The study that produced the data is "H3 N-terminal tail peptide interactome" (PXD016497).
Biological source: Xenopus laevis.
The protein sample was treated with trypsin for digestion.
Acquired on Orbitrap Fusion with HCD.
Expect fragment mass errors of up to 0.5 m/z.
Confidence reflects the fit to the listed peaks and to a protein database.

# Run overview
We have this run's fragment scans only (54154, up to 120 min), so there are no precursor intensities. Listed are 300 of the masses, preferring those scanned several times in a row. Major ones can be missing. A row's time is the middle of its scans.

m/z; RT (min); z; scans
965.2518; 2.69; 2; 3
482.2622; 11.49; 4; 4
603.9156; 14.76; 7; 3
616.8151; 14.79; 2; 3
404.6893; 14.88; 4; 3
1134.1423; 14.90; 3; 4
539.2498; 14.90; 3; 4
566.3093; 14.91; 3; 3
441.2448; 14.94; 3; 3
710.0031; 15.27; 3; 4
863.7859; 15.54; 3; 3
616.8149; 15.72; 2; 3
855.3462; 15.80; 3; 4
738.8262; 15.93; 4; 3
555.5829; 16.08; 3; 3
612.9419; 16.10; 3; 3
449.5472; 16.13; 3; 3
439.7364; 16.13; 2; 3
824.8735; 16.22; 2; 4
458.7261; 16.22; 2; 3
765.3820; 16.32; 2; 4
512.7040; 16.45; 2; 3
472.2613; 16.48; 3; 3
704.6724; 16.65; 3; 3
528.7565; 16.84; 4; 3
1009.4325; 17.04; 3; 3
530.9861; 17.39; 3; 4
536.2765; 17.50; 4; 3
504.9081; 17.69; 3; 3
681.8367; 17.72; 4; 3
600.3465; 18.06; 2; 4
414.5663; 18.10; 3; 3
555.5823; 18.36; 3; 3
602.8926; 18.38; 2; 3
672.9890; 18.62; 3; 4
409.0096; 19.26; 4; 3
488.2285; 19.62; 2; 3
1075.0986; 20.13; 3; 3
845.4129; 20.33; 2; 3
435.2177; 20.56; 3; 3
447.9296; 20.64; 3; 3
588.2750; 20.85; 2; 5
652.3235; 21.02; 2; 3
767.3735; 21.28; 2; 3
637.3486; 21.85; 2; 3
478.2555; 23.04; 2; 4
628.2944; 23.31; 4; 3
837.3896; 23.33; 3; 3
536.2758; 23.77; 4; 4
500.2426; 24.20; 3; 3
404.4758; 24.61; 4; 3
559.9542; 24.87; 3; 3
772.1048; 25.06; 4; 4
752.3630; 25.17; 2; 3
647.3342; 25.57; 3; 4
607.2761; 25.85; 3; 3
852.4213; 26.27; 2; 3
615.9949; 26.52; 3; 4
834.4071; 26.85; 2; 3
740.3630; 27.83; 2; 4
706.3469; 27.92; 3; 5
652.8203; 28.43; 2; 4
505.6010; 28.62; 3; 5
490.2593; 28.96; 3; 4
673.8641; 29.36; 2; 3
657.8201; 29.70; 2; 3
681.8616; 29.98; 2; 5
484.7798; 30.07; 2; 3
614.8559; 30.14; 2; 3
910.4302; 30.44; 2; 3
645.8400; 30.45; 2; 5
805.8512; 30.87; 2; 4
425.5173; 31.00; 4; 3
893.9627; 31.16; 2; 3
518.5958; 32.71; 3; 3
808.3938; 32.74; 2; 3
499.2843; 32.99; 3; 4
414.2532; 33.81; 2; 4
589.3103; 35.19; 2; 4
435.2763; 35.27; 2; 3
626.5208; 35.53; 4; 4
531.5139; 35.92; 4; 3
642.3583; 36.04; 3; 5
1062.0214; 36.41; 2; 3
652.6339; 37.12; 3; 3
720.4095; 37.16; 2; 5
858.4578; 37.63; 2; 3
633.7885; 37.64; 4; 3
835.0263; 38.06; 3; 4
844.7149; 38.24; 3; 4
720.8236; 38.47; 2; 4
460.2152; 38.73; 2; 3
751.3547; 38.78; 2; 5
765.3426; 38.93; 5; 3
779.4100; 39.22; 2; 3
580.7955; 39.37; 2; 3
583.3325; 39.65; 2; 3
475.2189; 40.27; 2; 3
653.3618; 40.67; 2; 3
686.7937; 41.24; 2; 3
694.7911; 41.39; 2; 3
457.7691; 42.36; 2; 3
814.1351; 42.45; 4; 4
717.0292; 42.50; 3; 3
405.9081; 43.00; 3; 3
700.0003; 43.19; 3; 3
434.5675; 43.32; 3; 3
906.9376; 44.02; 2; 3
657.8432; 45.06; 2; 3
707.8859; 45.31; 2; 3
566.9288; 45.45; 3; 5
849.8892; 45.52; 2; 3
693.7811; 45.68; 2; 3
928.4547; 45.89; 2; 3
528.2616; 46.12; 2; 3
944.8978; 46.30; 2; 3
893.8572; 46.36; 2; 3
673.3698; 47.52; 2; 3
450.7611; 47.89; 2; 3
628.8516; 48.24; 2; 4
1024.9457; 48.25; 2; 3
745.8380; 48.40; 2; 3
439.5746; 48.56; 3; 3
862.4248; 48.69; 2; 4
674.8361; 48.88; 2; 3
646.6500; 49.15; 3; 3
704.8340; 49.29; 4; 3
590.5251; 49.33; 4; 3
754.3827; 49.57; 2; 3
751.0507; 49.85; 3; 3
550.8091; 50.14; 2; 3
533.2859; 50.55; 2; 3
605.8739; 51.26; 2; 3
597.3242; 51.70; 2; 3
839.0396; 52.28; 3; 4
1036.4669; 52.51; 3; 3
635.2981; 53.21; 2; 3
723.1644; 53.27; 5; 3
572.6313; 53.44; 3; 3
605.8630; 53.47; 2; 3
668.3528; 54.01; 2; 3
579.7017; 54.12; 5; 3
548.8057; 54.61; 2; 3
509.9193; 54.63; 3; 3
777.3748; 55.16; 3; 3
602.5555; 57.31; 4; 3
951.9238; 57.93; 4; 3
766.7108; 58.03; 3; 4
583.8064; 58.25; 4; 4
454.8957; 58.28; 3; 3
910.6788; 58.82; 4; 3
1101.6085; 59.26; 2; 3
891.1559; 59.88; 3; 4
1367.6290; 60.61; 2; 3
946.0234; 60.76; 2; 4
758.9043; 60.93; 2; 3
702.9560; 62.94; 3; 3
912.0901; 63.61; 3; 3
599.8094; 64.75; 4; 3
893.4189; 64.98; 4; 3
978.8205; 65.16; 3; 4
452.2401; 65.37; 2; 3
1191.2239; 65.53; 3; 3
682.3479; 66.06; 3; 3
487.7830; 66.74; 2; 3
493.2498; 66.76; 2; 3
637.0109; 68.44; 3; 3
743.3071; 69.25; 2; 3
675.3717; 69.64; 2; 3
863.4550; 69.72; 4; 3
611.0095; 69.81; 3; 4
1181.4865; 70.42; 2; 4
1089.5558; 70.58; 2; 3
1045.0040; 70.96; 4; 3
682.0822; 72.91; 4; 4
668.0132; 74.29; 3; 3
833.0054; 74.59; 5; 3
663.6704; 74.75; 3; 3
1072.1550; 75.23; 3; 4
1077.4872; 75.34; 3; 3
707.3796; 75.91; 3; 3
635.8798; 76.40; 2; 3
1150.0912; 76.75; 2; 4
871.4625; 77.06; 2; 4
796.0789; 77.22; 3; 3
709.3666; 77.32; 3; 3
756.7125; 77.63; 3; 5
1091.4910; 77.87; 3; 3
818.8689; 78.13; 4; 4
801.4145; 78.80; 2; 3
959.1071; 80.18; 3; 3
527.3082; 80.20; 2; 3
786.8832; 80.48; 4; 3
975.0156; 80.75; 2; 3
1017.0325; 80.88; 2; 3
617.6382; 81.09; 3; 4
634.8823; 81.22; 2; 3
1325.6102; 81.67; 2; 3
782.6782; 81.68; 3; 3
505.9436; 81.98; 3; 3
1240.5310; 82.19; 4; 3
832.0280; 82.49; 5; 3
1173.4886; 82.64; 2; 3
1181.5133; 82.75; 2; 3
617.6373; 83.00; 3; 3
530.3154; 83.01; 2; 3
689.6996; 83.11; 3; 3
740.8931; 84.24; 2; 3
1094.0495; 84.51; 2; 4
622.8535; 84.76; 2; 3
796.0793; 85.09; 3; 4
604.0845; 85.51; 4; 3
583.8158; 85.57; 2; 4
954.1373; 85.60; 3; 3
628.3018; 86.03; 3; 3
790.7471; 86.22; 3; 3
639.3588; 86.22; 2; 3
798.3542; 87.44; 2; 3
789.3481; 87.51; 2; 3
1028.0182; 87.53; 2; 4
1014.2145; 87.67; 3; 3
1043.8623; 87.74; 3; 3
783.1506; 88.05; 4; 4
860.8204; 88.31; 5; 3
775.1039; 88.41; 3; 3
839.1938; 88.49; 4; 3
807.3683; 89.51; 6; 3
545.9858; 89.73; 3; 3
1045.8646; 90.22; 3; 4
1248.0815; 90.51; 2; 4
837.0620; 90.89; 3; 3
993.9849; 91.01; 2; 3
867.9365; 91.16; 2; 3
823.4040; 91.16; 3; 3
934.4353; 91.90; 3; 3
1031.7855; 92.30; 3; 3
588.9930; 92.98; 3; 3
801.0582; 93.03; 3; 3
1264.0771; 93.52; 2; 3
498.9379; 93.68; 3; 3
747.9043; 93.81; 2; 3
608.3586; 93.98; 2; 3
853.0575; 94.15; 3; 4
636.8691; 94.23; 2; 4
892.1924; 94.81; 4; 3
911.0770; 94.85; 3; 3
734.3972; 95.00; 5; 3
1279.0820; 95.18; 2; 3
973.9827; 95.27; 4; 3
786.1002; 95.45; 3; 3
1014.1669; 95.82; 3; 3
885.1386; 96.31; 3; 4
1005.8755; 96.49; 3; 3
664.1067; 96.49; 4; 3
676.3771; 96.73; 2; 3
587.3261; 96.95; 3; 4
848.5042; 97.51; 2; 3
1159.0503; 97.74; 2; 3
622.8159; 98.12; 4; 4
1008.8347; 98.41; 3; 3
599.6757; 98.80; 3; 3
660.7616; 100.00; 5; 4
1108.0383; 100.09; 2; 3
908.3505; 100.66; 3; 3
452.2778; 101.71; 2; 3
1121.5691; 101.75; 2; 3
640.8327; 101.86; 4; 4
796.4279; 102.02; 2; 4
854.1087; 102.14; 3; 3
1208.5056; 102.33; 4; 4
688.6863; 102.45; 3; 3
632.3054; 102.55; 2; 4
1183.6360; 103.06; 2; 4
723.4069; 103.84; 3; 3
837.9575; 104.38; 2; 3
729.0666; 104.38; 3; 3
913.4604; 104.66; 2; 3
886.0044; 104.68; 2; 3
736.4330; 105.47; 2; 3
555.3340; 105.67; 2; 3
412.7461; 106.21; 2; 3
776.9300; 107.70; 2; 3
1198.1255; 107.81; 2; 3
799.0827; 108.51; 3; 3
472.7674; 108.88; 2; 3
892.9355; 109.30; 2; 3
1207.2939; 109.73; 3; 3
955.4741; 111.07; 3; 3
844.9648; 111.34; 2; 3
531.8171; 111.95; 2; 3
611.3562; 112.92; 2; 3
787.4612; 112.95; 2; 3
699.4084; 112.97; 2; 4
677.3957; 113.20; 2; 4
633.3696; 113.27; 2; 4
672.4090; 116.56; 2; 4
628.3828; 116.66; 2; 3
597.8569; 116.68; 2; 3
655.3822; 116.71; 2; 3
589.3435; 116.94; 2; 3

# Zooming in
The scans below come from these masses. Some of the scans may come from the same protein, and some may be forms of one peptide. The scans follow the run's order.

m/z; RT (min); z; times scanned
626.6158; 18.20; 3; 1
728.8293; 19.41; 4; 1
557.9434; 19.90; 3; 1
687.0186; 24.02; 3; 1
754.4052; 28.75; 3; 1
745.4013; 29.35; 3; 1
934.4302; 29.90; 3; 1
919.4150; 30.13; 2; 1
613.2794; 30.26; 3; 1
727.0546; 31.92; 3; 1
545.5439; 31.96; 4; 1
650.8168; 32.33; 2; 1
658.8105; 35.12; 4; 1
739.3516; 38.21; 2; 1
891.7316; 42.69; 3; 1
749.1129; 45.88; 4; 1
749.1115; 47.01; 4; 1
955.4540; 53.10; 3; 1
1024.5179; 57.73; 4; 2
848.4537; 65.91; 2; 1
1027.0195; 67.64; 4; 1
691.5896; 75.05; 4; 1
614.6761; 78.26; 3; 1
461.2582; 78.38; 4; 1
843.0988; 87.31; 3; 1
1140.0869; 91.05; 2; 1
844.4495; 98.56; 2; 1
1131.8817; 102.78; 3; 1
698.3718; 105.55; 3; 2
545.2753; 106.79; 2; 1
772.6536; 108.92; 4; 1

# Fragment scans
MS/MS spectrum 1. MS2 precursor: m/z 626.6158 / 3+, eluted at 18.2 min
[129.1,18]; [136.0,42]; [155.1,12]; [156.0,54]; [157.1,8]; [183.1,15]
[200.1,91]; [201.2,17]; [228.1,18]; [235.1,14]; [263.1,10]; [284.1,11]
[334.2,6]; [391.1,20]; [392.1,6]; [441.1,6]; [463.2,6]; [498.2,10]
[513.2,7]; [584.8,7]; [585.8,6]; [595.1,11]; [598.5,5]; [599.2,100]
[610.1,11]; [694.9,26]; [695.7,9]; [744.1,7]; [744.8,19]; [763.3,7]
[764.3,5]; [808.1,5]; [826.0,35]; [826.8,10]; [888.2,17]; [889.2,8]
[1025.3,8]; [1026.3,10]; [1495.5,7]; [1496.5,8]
Peptide matches: {"NLYVAEYHSESGEN[Deamidated]KH": 0.90}
Peaks accounted for: 136.0 [imm Y], 156.0 [y1], 200.1 [a2 or y3++], 228.1 [b2], 284.1 [y2], 391.1 [b3], 392.1 [b3 M+1], 513.2 [y9++], 694.9 [y12++], 744.8 [y13++], 826.0 [y14++], 888.2 [y8], 889.2 [y8 M+1], 1025.3 [y9]

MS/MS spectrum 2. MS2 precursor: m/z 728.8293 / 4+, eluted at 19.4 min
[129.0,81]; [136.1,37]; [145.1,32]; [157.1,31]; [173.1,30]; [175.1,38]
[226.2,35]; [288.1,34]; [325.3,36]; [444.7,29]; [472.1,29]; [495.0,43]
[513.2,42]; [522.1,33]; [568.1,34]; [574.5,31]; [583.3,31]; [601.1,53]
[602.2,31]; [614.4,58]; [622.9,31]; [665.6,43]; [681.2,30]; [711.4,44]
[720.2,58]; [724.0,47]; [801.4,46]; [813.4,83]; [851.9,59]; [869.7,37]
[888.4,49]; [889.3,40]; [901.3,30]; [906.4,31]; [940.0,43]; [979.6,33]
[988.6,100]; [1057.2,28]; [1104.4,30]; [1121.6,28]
Peptide matches: {"ATDAYNPHIGHTNEDTASESSIETHSK": 0.90}
Peaks accounted for: 129.0 [y1-H2O], 136.1 [imm Y], 145.1 [a2], 173.1 [b2], 288.1 [b3], 444.7 [y8++], 472.1 [y4], 522.1 [b5], 601.1 [y5], 801.4 [y7], 888.4 [y8], 1104.4 [y10]

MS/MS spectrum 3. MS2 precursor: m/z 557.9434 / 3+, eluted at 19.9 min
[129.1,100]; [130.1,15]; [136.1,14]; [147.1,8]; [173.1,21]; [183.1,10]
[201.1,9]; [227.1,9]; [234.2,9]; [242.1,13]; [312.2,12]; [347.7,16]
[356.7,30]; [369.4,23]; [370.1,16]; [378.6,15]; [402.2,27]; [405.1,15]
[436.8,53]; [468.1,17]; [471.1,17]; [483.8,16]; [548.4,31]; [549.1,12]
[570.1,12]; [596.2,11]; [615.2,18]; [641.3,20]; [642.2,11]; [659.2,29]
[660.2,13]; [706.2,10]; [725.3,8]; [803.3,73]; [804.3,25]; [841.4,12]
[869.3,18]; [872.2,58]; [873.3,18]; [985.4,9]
Peptide matches: {"QSRGETPLPEEDVSK": 0.90}
Peaks accounted for: 129.1 [y1-H2O], 147.1 [y1], 234.2 [y2], 378.6 [b7++], 402.2 [y7++], 483.8 [b9++], 548.4 [b10++], 641.3 [b6-H2O], 642.2 [b6-H2O M+1], 659.2 [b6], 660.2 [b6 M+1], 706.2 [y6], 803.3 [y7], 804.3 [y7 M+1], 869.3 [b8]

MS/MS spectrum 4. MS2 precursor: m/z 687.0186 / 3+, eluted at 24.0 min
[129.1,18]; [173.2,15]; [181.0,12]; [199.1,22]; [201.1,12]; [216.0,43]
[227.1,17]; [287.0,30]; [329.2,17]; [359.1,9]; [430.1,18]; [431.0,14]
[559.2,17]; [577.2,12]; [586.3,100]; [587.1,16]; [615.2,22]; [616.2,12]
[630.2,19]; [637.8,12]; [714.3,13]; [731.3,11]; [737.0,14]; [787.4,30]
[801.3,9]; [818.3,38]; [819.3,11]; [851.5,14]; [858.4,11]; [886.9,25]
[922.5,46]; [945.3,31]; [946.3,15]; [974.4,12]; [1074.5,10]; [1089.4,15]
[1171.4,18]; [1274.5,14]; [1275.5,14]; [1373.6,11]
Peptide matches: {"SQAAQTVVGKDGVSTAEASPR": 0.99}
Peaks accounted for: 216.0 [b2], 287.0 [b3], 359.1 [y3], 430.1 [y4], 559.2 [y5], 615.2 [y19+++], 630.2 [y6], 637.8 [y13++], 714.3 [y7-NH3], 731.3 [y7], 737.0 [y15++], 787.4 [y16++], 801.3 [y8-NH3], 818.3 [y8], 819.3 [y8 M+1], 851.5 [y17++], 886.9 [y18++], 922.5 [y19++], 974.4 [y10], 1089.4 [y11], 1274.5 [y13], 1275.5 [y13 M+1], 1373.6 [y14]

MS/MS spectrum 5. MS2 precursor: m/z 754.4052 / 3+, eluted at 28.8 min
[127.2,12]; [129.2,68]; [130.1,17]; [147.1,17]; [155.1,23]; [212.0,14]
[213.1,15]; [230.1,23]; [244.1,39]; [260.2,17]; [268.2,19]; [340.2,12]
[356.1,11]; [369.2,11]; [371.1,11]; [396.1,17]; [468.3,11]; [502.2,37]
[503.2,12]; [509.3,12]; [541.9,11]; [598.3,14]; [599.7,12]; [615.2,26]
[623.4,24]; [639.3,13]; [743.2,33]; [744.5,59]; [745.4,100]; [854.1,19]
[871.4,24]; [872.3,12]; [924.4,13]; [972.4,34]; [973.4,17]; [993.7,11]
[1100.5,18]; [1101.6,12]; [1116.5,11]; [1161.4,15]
Peptide matches: {"GPLKPNAGPGGGGTQTQQINQLK": 0.99}
Peaks accounted for: 129.2 [y1-H2O], 147.1 [y1], 155.1 [b2], 260.2 [y2], 268.2 [b3], 371.1 [y3-NH3], 396.1 [b4], 502.2 [y4], 503.2 [y4 M+1], 598.3 [y5-NH3], 615.2 [y5], 743.2 [y6], 924.4 [y19-H2O++], 972.4 [y8], 973.4 [y8 M+1], 1100.5 [y9], 1101.6 [y9 M+1], 1161.4 [b14]

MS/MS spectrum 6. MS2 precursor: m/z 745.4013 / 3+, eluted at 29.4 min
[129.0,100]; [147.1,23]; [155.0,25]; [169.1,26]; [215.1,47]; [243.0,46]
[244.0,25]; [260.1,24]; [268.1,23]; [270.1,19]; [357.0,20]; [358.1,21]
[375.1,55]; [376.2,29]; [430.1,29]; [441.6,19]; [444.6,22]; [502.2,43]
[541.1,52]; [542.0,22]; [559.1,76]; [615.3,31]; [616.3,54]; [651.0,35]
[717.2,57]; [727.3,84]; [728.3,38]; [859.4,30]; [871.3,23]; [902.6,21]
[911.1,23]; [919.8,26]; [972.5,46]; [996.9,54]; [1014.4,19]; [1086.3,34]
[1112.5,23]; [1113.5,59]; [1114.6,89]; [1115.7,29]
Peptide matches: {"GPLKPSAGPGGGGTQTQQINQLK": 0.90}
Peaks accounted for: 129.0 [y1-H2O], 147.1 [y1], 155.0 [b2], 260.1 [y2], 268.1 [b3], 502.2 [y4], 615.3 [y5], 871.3 [y7 or y18++], 911.1 [y19-H2O++], 972.5 [y8]

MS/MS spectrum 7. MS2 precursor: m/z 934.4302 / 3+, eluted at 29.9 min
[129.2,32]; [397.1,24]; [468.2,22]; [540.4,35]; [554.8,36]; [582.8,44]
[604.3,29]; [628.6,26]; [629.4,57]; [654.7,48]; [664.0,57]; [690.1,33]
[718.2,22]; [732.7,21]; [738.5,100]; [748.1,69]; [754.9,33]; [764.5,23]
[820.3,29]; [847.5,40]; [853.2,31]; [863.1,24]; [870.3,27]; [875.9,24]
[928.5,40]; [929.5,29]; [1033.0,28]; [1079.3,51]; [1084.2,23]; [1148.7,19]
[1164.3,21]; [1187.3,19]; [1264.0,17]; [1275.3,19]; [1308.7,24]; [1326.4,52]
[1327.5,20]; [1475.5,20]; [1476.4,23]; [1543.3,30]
Peptide matches: {"KDAGEFAHHDFAPALDSGTSEEDRAK": 0.90}
Peaks accounted for: 129.2 [y1-H2O], 468.2 [y8++], 540.4 [y10++], 554.8 [b10++], 604.3 [b17+++], 628.6 [b11++], 664.0 [b12++], 690.1 [y13++], 738.5 [y14++], 748.1 [b14++], 847.5 [y16++], 928.5 [parent-H2O+++], 1033.0 [y19-H2O++], 1079.3 [y10], 1308.7 [b12-H2O], 1326.4 [b12], 1327.5 [b12 M+1], 1475.5 [y14]

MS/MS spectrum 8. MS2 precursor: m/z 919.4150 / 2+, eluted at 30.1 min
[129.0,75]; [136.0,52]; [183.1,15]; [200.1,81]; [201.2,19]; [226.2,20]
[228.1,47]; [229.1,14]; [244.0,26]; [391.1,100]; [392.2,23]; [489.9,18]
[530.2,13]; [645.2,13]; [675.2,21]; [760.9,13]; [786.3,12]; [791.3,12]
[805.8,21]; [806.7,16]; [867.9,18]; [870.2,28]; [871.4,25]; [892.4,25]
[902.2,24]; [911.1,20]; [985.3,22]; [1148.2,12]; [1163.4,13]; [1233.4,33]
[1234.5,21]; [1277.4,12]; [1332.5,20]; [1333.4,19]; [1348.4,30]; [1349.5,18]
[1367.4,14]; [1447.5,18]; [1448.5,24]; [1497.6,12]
Peptide matches: {"NLYVAEYHSESGEDKP": 0.99}
Peaks accounted for: 136.0 [imm Y], 200.1 [a2], 228.1 [b2], 244.0 [y2], 391.1 [b3], 392.2 [b3 M+1], 805.8 [y14++], 911.1 [parent-NH3++], 985.3 [y9], 1148.2 [y10], 1277.4 [y11], 1332.5 [b12-H2O], 1348.4 [y12], 1349.5 [y12 M+1], 1447.5 [y13]

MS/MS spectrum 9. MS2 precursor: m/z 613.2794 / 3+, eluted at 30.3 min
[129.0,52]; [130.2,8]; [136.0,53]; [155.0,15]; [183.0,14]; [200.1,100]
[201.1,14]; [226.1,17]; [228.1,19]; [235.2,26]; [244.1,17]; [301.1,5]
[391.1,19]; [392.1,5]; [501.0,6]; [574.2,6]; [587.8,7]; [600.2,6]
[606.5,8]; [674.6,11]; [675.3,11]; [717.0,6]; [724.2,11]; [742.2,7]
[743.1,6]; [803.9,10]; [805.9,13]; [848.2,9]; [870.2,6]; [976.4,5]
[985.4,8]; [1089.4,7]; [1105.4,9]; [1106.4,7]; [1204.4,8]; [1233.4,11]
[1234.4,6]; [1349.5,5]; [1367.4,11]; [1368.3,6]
Same neutral mass as scan 8, in a different charge state and at about the same time. The peaks in common include scan 8's b2, b3, y2, y9 and y14++.
Peptide matches: {"NLYVAEYHSESGEDKP": 0.90}
Peaks accounted for: 136.0 [imm Y], 200.1 [a2], 226.1 [y2-H2O], 228.1 [b2], 244.1 [y2], 391.1 [b3], 392.1 [b3 M+1], 674.6 [y12++], 724.2 [y13++], 805.9 [y14++], 848.2 [y8], 985.4 [y9]

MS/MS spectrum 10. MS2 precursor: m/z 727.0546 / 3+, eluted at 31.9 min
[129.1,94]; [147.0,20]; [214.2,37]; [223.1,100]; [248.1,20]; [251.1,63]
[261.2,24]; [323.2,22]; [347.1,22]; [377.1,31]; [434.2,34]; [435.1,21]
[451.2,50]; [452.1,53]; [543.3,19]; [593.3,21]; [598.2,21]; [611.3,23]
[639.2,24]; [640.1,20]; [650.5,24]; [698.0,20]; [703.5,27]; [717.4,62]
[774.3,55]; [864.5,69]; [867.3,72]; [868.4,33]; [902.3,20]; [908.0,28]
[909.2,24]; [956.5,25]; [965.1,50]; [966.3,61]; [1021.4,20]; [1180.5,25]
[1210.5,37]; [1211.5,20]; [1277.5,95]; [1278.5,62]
Peptide matches: {"HINSPPQKPTLVGQASFTEK": 0.99}
Peaks accounted for: 129.1 [y1-H2O], 147.0 [y1], 223.1 [a2], 251.1 [b2], 347.1 [b3-H2O], 377.1 [y3], 434.2 [y8++ or b4-H2O], 452.1 [b4], 593.3 [y5-H2O], 598.2 [b11-H2O++], 611.3 [y5], 639.2 [y12++], 703.5 [y13++], 774.3 [b7], 864.5 [y16++], 867.3 [y8], 868.4 [y8 M+1], 902.3 [b8], 908.0 [y17++], 956.5 [y18-NH3++ or y18-H2O++], 965.1 [y18++], 966.3 [y9], 1021.4 [y19++], 1180.5 [y11], 1277.5 [y12], 1278.5 [y12 M+1]

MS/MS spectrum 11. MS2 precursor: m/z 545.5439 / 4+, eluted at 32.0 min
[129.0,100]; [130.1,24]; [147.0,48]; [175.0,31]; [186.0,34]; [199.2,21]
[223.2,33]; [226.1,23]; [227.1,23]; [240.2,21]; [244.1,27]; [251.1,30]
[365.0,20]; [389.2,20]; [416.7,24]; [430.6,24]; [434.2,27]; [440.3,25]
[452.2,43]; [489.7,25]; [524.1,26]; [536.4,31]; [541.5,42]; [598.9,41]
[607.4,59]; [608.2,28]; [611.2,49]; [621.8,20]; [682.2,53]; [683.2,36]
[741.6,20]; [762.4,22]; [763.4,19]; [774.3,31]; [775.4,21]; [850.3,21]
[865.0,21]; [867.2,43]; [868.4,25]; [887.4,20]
The same neutral mass as scan 10, at another charge and at about the same time. Recurring here: that scan's b2, b4, b7, y1, y5 and y8.
Peptide matches: {"HINSPPQKPTLVGQASFTEK": 0.99}
Peaks accounted for: 129.0 [y1-H2O], 147.0 [y1], 223.2 [a2], 251.1 [b2], 365.0 [b3], 434.2 [b4-H2O or y8++], 452.2 [b4], 524.1 [y4], 607.4 [b11++], 611.2 [y5], 682.2 [y6], 774.3 [b7], 850.3 [y8-NH3], 865.0 [y16++], 867.2 [y8], 868.4 [y8 M+1]

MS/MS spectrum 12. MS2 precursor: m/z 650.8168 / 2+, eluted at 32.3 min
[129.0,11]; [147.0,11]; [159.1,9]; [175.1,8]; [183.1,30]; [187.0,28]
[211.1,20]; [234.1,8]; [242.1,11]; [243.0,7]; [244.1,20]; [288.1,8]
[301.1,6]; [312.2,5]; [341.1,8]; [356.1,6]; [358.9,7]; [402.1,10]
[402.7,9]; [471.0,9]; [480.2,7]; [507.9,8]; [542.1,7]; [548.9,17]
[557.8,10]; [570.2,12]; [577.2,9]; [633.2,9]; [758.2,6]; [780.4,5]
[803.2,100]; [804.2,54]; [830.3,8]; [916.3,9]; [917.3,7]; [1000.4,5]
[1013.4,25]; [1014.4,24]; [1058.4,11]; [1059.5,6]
Relative to scan 3, the neutral mass is about 371.19 Da lighter. The peaks in common include that scan's y1, y2, y7 and y7++. Shifted by that mass: that scan's b6 to 288.1 (b3 here).
Peptide matches: {"GETPLPEEDVSK": 0.99}
Peaks accounted for: 129.0 [y1-H2O], 147.0 [y1], 159.1 [a2], 187.0 [b2], 234.1 [y2], 288.1 [b3], 402.1 [y7++], 480.2 [b5-H2O], 548.9 [y10-H2O++], 557.8 [y10++], 577.2 [y5], 803.2 [y7], 804.2 [y7 M+1], 916.3 [y8], 917.3 [y8 M+1], 1013.4 [y9]

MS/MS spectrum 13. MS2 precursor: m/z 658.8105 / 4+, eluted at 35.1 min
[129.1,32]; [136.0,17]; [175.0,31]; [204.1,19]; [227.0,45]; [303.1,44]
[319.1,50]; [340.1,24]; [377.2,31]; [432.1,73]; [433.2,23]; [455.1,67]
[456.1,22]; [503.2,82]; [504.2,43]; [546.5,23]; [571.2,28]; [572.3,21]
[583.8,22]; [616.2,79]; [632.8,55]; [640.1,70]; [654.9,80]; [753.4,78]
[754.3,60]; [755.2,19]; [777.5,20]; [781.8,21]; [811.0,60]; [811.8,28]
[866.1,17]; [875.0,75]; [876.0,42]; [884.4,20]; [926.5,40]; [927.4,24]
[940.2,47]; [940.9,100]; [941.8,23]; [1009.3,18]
Peptide matches: {"VERADSYDRGDLENQMHIAEQR": 0.99}
Peaks accounted for: 136.0 [imm Y], 175.0 [y1], 303.1 [y2], 377.2 [y6++], 432.1 [y3], 433.2 [y3 M+1], 503.2 [y4], 571.2 [b5], 583.8 [b15+++], 616.2 [y5], 632.8 [b11++], 753.4 [y6], 777.5 [b20+++], 811.0 [b14++], 875.0 [b15++], 884.4 [y7], 940.2 [b16++], 1009.3 [b17++]

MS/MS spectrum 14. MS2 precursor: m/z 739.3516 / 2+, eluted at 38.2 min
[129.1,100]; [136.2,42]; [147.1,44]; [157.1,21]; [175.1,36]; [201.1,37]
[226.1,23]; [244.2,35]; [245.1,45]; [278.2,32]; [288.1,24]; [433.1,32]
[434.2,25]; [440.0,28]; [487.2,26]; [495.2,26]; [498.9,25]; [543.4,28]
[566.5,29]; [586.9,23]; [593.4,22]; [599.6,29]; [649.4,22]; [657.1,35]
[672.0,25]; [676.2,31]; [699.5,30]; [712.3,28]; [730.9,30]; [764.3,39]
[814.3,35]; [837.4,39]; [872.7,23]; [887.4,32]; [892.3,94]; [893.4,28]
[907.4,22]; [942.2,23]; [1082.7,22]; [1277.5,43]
Peptide matches: {"VTDGGGVQMSIEER": 0.90}
Peaks accounted for: 157.1 [y1-H2O], 175.1 [y1], 201.1 [b2], 288.1 [a3], 433.1 [y3], 487.2 [b6], 764.3 [y6], 892.3 [y7], 893.4 [y7 M+1], 1277.5 [y12]

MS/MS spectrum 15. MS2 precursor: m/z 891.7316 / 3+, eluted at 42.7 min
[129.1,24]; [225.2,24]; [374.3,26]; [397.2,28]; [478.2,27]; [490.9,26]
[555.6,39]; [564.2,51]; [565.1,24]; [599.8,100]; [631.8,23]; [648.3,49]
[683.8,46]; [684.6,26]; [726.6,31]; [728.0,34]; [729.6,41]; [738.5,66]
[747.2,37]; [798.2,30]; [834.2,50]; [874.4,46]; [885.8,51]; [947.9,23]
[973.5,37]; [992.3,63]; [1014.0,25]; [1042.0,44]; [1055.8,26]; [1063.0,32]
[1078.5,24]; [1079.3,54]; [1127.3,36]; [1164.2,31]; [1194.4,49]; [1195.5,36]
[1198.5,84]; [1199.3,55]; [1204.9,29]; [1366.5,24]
Relative to scan 7, the neutral mass is about 128.10 Da lighter. The peaks in common include scan 7's y10 and y14++. Moved by the same mass, divided by the ion's charge: that scan's b10++ to 490.9 (b9++ here), b11++ to 564.2 (b10++ here), b12 to 1198.5 (b11 here), b12++ to 599.8 (b11++ here), b14++ to 683.8 (b13++ here).
Peptide matches: {"DAGEFAHHDFAPALDSGTSEEDRAK": 0.99}
Peaks accounted for: 129.1 [y1-H2O], 374.3 [y6++], 490.9 [b9++], 564.2 [b10++], 599.8 [b11++], 648.3 [b12++], 683.8 [b13++], 738.5 [y14++], 747.2 [y6], 798.2 [b15++], 834.2 [y7], 885.8 [parent-H2O+++], 973.5 [y18++], 992.3 [y9], 1042.0 [y19++], 1079.3 [y10], 1127.3 [b10], 1194.4 [y11], 1195.5 [y11 M+1], 1198.5 [b11], 1199.3 [b11 M+1], 1366.5 [b13]

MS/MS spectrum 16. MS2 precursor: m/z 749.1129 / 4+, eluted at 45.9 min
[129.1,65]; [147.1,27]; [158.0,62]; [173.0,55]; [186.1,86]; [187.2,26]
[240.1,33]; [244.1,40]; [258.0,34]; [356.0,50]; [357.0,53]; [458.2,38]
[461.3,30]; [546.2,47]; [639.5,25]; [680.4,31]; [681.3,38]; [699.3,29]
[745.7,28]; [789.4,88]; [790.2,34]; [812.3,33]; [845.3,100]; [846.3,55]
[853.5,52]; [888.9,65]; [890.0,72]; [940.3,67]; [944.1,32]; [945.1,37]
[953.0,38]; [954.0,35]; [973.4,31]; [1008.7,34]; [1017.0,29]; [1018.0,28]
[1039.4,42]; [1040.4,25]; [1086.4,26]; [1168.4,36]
Peptide matches: {"NASTIN[Deamidated]SGSQQQAQSMSSVIKPGDDWKK": 0.60, "N[Deamidated]ASTINSGSQQQAQSMSSVIKPGDDWKK": 0.10, "NASTINSGSQ[Deamidated]QQAQSMSSVIKPGDDWKK": 0.10, "something unlisted": 0.20}
Same sequence; the site is what is uncertain.
Peaks accounted for, taking the likeliest candidate: 129.1 [y1-H2O], 147.1 [y1], 158.0 [a2], 186.1 [b2], 461.3 [y3], 680.4 [y12++], 745.7 [y13++], 789.4 [y14++], 845.3 [y7], 846.3 [y7 M+1], 853.5 [y15++], 888.9 [y16++], 953.0 [y17++], 973.4 [y8], 1017.0 [y18++], 1086.4 [y9]

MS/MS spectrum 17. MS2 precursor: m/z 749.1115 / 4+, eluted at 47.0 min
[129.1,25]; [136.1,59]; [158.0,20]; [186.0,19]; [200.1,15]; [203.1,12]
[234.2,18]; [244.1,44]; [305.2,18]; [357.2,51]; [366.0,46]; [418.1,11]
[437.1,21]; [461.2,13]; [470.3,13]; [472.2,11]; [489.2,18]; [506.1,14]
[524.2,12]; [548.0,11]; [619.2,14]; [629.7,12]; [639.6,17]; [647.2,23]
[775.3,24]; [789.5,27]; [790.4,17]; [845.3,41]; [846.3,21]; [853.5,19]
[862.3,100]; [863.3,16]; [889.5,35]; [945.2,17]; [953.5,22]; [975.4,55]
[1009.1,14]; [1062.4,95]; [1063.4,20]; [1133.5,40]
Peptide matches: {"NASTINSGSQQQAQ[Deamidated]SMSSVIKPGDDWKK": 0.50, "NASTINSGSQQQ[Deamidated]AQSMSSVIKPGDDWKK": 0.15, "something unlisted": 0.35}
Same sequence; the site is what is uncertain.
Peaks accounted for, taking the likeliest candidate: 129.1 [y1-H2O], 158.0 [a2], 186.0 [b2], 244.1 [b5++], 357.2 [b4-NH3], 461.2 [y3], 470.3 [b5-NH3], 789.5 [y14++], 845.3 [y7], 846.3 [y7 M+1], 889.5 [y16++], 953.5 [y17++]

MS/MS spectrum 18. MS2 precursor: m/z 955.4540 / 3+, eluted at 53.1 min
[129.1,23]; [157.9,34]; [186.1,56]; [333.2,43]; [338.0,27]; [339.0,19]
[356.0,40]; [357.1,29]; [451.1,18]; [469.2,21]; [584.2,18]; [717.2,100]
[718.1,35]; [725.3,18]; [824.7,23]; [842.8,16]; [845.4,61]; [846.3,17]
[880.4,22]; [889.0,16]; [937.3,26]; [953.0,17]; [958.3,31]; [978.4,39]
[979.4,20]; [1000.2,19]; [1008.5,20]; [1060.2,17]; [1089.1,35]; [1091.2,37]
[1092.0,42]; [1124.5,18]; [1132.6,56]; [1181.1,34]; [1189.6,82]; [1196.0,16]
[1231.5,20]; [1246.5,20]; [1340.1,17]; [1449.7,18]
Peptide matches: {"NASTINSGSQQQAQSMSSVIKPGDDWK": 0.99}
Peaks accounted for: 129.1 [y1-H2O], 157.9 [a2], 186.1 [b2], 333.2 [y2], 356.0 [b4-H2O], 469.2 [b5-H2O], 584.2 [b6-NH3], 717.2 [y6], 718.1 [y6 M+1], 725.3 [y13++], 824.7 [y15++], 845.4 [y7], 846.3 [y7 M+1], 880.4 [y16-NH3++ or y16-H2O++], 889.0 [y16++], 953.0 [y17++], 958.3 [y8], 1089.1 [y20++], 1132.6 [y21++], 1189.6 [y22++], 1231.5 [y11], 1246.5 [y23++], 1340.1 [y25++], 1449.7 [y13]

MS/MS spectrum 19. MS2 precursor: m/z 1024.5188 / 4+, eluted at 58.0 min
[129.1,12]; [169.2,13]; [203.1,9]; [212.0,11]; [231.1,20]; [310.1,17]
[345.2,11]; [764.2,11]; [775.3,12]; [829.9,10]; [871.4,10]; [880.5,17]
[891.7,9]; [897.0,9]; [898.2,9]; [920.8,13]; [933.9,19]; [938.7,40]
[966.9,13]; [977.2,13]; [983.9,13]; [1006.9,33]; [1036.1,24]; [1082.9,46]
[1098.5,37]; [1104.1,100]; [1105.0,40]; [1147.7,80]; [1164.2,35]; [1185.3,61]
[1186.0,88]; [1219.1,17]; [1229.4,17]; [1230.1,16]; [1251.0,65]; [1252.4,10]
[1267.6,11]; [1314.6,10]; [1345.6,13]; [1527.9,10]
Peptide matches: {"TENPVLMGM[Oxidation]SSQN[Deamidated]GQLRGPLKPSAGPGGGGTQTQQINQLK with an M+1 precursor": 0.30, "TENPVLM[Oxidation]GMSSQNGQLRGPLKPSAGPGGGGTQTQQINQLK with an M+2 precursor": 0.20, "TENPVLMGM[Oxidation]SSQNGQLRGPLKPSAGPGGGGTQTQQINQLK with an M+2 precursor": 0.15, "something unlisted": 0.35}
Peaks accounted for, taking the likeliest candidate: 129.1 [y1-H2O], 203.1 [a2], 231.1 [b2], 345.2 [b3], 764.2 [y15++], 871.4 [y7], 897.0 [y27+++], 983.9 [y20++], 1006.9 [y30+++], 1104.1 [y33+++], 1147.7 [y34+++], 1185.3 [y35+++], 1251.0 [y37+++], 1252.4 [y25++]

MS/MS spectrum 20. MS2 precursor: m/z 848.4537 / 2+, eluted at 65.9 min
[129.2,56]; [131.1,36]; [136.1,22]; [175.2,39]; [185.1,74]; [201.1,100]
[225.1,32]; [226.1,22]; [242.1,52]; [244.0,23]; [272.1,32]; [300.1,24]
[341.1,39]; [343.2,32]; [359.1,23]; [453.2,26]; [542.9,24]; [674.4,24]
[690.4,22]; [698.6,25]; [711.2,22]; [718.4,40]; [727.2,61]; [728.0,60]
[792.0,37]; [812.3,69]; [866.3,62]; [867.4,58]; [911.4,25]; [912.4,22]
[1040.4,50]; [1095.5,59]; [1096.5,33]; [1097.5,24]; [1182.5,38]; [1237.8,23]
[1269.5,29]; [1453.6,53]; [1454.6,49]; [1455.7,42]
Peptide matches: {"LQPSSSPDALDQLPVK with an M+1 precursor": 0.90}
Peaks accounted for: 225.1 [b2-NH3], 242.1 [b2], 343.2 [y3], 727.2 [y14++], 812.3 [b8 or y7], 866.3 [b9-NH3], 1095.5 [y10], 1096.5 [y10 M+1], 1182.5 [y11], 1269.5 [y12], 1453.6 [y14], 1454.6 [y14 M+1]

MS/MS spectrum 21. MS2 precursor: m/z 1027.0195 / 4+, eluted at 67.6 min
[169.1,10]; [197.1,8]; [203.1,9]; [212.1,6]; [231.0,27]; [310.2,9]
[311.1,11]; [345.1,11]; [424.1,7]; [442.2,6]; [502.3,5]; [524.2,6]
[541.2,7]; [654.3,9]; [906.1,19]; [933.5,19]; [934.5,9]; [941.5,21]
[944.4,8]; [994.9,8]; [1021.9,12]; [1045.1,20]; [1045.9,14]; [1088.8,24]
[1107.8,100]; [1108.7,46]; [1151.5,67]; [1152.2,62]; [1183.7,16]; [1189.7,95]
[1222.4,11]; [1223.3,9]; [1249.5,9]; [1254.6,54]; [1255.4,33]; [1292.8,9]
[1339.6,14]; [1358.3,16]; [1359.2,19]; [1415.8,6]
Peptide matches: {"TENPVLMGMSSQN[Deamidated]GQLRGPLKPNAGPGGGGTQTQQINQLK": 0.75, "something unlisted": 0.25}
Peaks accounted for: 203.1 [a2], 231.0 [b2], 345.1 [b3], 424.1 [b4-H2O], 442.2 [b4], 502.3 [y4], 524.2 [b5-NH3], 541.2 [b5], 654.3 [b6], 906.1 [y27+++ or b27-H2O+++], 933.5 [y19++], 944.4 [y28+++], 1045.1 [y31+++ or y21-H2O++], 1088.8 [y32+++], 1107.8 [y33+++], 1151.5 [y34+++], 1183.7 [y10-H2O], 1222.4 [y36+++], 1254.6 [y37+++], 1358.3 [y27++ or b27-H2O++]

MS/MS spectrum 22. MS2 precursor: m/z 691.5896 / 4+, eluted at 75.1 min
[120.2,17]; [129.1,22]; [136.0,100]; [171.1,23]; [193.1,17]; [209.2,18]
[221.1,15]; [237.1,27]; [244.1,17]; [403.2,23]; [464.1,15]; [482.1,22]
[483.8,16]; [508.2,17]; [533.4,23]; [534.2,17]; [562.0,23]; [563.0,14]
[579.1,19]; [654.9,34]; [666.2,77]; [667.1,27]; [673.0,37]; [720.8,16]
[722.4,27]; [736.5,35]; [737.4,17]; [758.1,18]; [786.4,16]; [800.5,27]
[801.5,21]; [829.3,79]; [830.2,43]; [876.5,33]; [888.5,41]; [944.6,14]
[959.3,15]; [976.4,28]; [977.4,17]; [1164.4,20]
Peptide matches: {"HVNIDHLHVGWYQSTFYGTFVSR": 0.99}
Peaks accounted for: 136.0 [imm Y], 237.1 [b2], 244.1 [y2-H2O], 464.1 [b4], 483.8 [b8++], 508.2 [y4], 533.4 [b9++], 579.1 [b5], 654.9 [b11++], 666.2 [y6], 667.1 [y6 M+1], 736.5 [b12++], 800.5 [b13++], 829.3 [y7], 830.2 [y7 M+1], 976.4 [y8], 977.4 [y8 M+1], 1164.4 [y10]

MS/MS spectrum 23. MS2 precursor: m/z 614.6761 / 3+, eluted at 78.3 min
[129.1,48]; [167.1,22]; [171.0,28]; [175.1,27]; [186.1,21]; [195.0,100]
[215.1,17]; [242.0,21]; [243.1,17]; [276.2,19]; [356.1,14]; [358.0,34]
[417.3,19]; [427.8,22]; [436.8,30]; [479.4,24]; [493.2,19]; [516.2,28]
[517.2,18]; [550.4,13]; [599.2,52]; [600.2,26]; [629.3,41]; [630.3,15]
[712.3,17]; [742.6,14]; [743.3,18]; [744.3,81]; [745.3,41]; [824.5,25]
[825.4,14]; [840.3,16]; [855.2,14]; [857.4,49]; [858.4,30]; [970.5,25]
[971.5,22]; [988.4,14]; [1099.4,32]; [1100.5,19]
Peptide matches: {"GHYTVGKEIIDLVLER": 0.99}
Peaks accounted for: 167.1 [a2], 175.1 [y1], 195.0 [b2], 358.0 [b3], 417.3 [y3], 427.8 [b8-H2O++], 436.8 [b8++], 493.2 [b9++], 516.2 [y4], 629.3 [y5], 630.3 [y5 M+1], 743.3 [b7], 744.3 [y6], 745.3 [y6 M+1], 824.5 [y14++], 857.4 [y7], 858.4 [y7 M+1], 970.5 [y8], 1099.4 [y9], 1100.5 [y9 M+1]

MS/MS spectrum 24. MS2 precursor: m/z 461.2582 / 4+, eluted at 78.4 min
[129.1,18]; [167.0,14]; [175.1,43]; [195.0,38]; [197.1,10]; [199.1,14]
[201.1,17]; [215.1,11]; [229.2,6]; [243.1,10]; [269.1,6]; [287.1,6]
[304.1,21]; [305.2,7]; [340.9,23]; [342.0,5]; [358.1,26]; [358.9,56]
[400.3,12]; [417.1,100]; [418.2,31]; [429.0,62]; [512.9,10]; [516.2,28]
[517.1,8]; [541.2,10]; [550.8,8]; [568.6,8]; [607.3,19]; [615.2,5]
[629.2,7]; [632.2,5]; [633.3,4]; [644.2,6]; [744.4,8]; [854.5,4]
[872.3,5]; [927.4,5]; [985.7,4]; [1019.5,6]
Same neutral mass as scan 23, in a different charge state and at about the same time. Recurring here: scan 23's b2, b3, y1, y3, y4, y5 and y6.
Peptide matches: {"GHYTVGKEIIDLVLER": 0.99}
Peaks accounted for: 167.0 [a2], 175.1 [y1], 195.0 [b2], 287.1 [y2-NH3], 304.1 [y2], 358.1 [b3], 417.1 [y3], 418.2 [y3 M+1], 429.0 [y11+++], 516.2 [y4], 517.1 [y4 M+1], 607.3 [b11++], 615.2 [b6], 629.2 [y5], 744.4 [y6], 854.5 [b8-H2O], 872.3 [b8]

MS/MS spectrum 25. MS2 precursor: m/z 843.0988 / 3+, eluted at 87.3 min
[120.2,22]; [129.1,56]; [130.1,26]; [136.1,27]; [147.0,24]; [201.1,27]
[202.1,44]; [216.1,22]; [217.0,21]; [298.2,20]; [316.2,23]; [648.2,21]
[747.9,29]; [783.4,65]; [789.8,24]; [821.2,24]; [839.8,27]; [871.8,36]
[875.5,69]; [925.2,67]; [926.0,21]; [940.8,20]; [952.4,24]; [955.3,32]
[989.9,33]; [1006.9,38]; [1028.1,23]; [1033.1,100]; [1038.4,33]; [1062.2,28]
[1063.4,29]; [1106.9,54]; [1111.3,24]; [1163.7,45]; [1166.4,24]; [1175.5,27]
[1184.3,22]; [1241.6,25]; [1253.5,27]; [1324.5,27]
Peptide matches: {"NSNFSEVALAGLASKENFSSVSLR": 0.99}
Peaks accounted for: 202.1 [b2], 316.2 [b3], 648.2 [y6], 747.9 [y14++], 783.4 [y15++], 821.2 [a8], 839.8 [y16++], 875.5 [y17++], 925.2 [y18++], 940.8 [b18++], 989.9 [y19++], 1033.1 [y20++], 1038.4 [y9], 1106.9 [y21++], 1111.3 [b22-H2O++], 1163.7 [y22++], 1166.4 [y10], 1253.5 [y11], 1324.5 [y12]

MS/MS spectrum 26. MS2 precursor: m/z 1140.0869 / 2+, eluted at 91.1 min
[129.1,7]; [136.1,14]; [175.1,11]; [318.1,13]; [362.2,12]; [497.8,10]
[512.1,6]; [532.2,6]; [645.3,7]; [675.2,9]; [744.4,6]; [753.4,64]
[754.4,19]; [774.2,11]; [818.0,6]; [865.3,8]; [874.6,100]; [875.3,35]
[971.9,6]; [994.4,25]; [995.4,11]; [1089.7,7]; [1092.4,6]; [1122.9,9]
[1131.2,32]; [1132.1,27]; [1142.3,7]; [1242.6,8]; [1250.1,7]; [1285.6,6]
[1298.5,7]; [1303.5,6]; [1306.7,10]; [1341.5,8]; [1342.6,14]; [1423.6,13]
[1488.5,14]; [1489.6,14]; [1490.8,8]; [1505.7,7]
Peptide matches: {"AVFVDLEPSVIDEVRNGTYR": 0.90}
Peaks accounted for: 136.1 [imm Y], 175.1 [y1], 318.1 [b3], 532.2 [b5], 645.3 [b6], 744.4 [y13-H2O++], 753.4 [y13++], 774.2 [b7], 818.0 [y14++], 865.3 [y7], 874.6 [y15++], 994.4 [y8], 995.4 [y8 M+1], 1092.4 [y9-NH3], 1131.2 [parent-H2O++], 1285.6 [b12], 1303.5 [y11-H2O], 1488.5 [y13-NH3], 1489.6 [y13-NH3 M+1], 1505.7 [y13]

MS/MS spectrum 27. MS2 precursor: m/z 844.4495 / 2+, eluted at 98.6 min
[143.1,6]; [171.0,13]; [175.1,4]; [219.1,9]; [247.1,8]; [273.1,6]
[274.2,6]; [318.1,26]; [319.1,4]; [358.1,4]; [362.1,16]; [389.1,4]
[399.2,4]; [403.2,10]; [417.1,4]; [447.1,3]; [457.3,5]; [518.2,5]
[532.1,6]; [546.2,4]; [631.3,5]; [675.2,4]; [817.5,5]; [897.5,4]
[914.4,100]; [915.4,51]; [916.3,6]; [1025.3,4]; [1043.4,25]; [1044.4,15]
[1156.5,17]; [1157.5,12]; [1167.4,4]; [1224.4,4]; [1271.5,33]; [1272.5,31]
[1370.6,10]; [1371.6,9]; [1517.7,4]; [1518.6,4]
Compared with scan 26, the neutral mass is about 591.27 Da lighter. Recurring here: scan 26's b3, b5 and y1. Moved by the same mass: that scan's y8 to 403.2 (y3 here), y13 to 914.4 (y8 here).
Peptide matches: {"AVFVDLEPSVIDEVR": 0.99}
Peaks accounted for: 143.1 [a2], 171.0 [b2], 175.1 [y1], 318.1 [b3], 389.1 [a4], 399.2 [b4-H2O], 403.2 [y3], 417.1 [b4], 518.2 [y4], 532.1 [b5], 631.3 [y5], 817.5 [y7], 897.5 [y8-NH3], 914.4 [y8], 915.4 [y8 M+1], 1025.3 [y9-H2O], 1043.4 [y9], 1044.4 [y9 M+1], 1156.5 [y10], 1157.5 [y10 M+1], 1271.5 [y11], 1272.5 [y11 M+1], 1370.6 [y12], 1371.6 [y12 M+1], 1517.7 [y13], 1518.6 [y13 M+1]

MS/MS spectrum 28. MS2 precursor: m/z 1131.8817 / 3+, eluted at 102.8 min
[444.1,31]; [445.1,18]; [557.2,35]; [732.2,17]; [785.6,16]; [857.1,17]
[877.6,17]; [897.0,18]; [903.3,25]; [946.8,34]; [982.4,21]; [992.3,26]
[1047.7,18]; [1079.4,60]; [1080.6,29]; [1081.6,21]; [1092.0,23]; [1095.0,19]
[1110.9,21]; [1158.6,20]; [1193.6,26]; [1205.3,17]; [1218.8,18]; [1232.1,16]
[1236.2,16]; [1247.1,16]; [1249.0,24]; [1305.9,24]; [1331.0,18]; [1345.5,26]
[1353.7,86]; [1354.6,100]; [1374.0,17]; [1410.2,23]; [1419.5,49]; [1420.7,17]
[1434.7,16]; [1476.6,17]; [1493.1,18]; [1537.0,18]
Peptide matches: {"SDLQLMPLSFEKDDDSNEHISFITAASNLR": 0.90}
Peaks accounted for: 444.1 [b4], 557.2 [b5], 732.2 [y7], 946.8 [y25+++], 992.3 [y9], 1079.4 [y10], 1080.6 [y10 M+1], 1205.3 [y21++], 1249.0 [y22++], 1353.7 [y24++], 1410.2 [y25-H2O++], 1419.5 [y25++], 1476.6 [a13]

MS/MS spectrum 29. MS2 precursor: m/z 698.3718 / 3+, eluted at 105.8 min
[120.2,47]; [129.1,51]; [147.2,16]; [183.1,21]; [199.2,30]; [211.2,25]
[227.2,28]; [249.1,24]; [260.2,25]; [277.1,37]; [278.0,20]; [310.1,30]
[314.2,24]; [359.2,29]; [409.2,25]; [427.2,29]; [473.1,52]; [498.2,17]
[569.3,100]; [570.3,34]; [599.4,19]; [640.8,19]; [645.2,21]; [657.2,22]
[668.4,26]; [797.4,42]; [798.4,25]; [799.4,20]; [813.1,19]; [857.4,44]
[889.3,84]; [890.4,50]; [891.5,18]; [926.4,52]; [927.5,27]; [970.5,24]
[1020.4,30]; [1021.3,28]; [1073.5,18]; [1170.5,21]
Peptide matches: {"KANIAFEDMFEEVPIVIK": 0.99}
Peaks accounted for: 129.1 [y1-H2O], 147.2 [y1], 183.1 [b2-NH3], 260.2 [y2], 314.2 [b3], 359.2 [y3], 409.2 [b4-H2O], 427.2 [b4], 498.2 [b5], 569.3 [y5], 570.3 [y5 M+1], 645.2 [b6], 668.4 [y6], 797.4 [y7], 889.3 [b8], 926.4 [y8], 927.5 [y8 M+1], 1020.4 [b9], 1073.5 [y9]

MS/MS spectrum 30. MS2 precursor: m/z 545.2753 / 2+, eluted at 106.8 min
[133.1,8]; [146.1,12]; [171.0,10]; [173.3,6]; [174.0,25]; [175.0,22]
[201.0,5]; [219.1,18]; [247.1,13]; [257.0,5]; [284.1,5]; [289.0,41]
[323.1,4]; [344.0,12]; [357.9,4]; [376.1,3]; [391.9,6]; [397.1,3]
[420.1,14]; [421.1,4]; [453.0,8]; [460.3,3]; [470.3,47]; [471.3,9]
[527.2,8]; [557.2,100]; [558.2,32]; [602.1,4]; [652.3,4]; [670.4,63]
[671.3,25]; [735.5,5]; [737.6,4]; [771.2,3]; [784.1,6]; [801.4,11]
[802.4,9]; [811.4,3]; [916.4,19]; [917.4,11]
Peptide matches: {"[Acetyl]-MDMLSPVVR": 0.99}
Peaks accounted for: 146.1 [a1], 174.0 [b1], 175.0 [y1], 257.0 [y2-NH3], 289.0 [b2], 420.1 [b3], 421.1 [b3 M+1], 470.3 [y4], 471.3 [y4 M+1], 557.2 [y5], 558.2 [y5 M+1], 602.1 [b5-H2O], 652.3 [y6-H2O], 670.4 [y6], 671.3 [y6 M+1], 801.4 [y7], 916.4 [y8], 917.4 [y8 M+1]

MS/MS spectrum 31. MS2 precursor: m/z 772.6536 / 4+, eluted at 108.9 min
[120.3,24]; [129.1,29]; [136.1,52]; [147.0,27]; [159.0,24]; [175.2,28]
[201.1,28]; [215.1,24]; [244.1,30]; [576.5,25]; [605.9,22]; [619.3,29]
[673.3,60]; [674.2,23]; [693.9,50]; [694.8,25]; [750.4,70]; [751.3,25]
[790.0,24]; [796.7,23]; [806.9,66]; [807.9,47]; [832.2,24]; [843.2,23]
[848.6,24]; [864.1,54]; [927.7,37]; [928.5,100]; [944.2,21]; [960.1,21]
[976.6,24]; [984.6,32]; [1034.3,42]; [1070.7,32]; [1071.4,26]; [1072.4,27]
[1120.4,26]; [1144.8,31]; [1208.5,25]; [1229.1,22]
Peptide matches: {"AGDREVQRTMLELLNQLDGFQPTTQVK": 0.99}
Peaks accounted for: 120.3 [imm F], 129.1 [b2 or y1-H2O], 147.0 [y1], 201.1 [b4++], 244.1 [b3], 576.5 [y5], 619.3 [b16+++], 673.3 [y6], 674.2 [y6 M+1], 693.9 [b12++], 750.4 [b13++], 806.9 [b14++], 864.1 [b15++], 927.7 [b16++], 984.6 [b17++], 1070.7 [b19++], 1120.4 [y10], 1208.5 [b21++]

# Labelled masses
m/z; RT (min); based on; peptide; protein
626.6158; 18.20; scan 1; NLYVAEYHSESGEN[Deamidated]KH; a variant or close relative of ddx6
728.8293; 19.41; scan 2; ATDAYNPHIGHTNEDTASESSIETHSK; Supervillin isoform X1 (A0A8J1L1B5)
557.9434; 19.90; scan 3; QSRGETPLPEEDVSK; EIF3H
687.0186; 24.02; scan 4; SQAAQTVVGKDGVSTAEASPR; acadvl.L
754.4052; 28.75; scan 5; GPLKPNAGPGGGGTQTQQINQLK; a variant or close relative of ddx6
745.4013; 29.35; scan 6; GPLKPSAGPGGGGTQTQQINQLK; ddx6
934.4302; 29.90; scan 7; KDAGEFAHHDFAPALDSGTSEEDRAK; nup107.S
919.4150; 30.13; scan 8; NLYVAEYHSESGEDKP; ddx6
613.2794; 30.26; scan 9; NLYVAEYHSESGEDKP; ddx6
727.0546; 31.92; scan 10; HINSPPQKPTLVGQASFTEK; nup107.S
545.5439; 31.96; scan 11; HINSPPQKPTLVGQASFTEK; nup107.S
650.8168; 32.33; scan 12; GETPLPEEDVSK; EIF3H
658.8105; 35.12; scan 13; VERADSYDRGDLENQMHIAEQR; arih2.L
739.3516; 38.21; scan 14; VTDGGGVQMSIEER; Supervillin isoform X1 (A0A8J1L1B5)
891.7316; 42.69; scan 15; DAGEFAHHDFAPALDSGTSEEDRAK; nup107.S
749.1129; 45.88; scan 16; NASTIN[Deamidated]SGSQQQAQSMSSVIKPGDDWKK (site uncertain); a variant or close relative of ddx6
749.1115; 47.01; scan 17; NASTINSGSQQQAQ[Deamidated]SMSSVIKPGDDWKK (uncertain); a variant or close relative of ddx6, if the peptide is right
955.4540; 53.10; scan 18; NASTINSGSQQQAQSMSSVIKPGDDWK; a variant or close relative of ddx6
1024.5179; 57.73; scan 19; TENPVLMGM[Oxidation]SSQN[Deamidated]GQLRGPLKPSAGPGGGGTQTQQINQLK with an M+1 precursor (only a guess); ddx6, if the peptide is right
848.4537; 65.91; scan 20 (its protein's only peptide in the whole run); LQPSSSPDALDQLPVK with an M+1 precursor; atxn2.L (rests on one peptide)
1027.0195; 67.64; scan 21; TENPVLMGMSSQN[Deamidated]GQLRGPLKPNAGPGGGGTQTQQINQLK (uncertain); a variant or close relative of ddx6, if the peptide is right
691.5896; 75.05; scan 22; HVNIDHLHVGWYQSTFYGTFVSR; EIF3H
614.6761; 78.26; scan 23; GHYTVGKEIIDLVLER; tuba5.L
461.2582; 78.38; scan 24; GHYTVGKEIIDLVLER; tuba5.L
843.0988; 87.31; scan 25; NSNFSEVALAGLASKENFSSVSLR; Supervillin isoform X1 (A0A8J1L1B5)
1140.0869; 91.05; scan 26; AVFVDLEPSVIDEVRNGTYR; tuba5.L
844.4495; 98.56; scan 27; AVFVDLEPSVIDEVR; tuba5.L
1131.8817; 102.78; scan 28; SDLQLMPLSFEKDDDSNEHISFITAASNLR; uba6.L
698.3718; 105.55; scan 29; KANIAFEDMFEEVPIVIK; EIF3H
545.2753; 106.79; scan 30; [Acetyl]-MDMLSPVVR; nup107.S
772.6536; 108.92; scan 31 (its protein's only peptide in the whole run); AGDREVQRTMLELLNQLDGFQPTTQVK; psmc3-b (rests on one peptide)

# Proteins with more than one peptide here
- Scans 1, 5, 6, 8, 9, 16 and 18: 6 peptides of ATP-dependent RNA helicase ddx6 (ddx6, P54824) or of its close relatives. Scans 17, 19 and 21 may belong here too.
- Scans 2, 14 and 25: 3 peptides of Supervillin isoform X1 (LOC108719847, A0A8J1L1B5). These scans cover residues 127-153, 1274-1287 and 1500-1523 of its 2310 residues.
- Scans 3, 12, 22 and 29: 4 peptides of Eukaryotic translation initiation factor 3 subunit H (EIF3H, A0A974CPR7). These scans cover residues 91-113, 171-188 and 271-285 of its 334 residues.
- Scans 7, 10, 11, 15 and 30: 4 peptides of Nuclear pore complex protein (nup107.S, A0A8J0UTW4). These scans cover residues 92-100, 728-753 and 848-867 of its 1007 residues.
- Scans 23, 24, 26 and 27: 3 peptides of Tubulin alpha chain (tuba5.L, A0A1L8HEI6). These scans cover residues 65-84 and 106-121 of its 449 residues.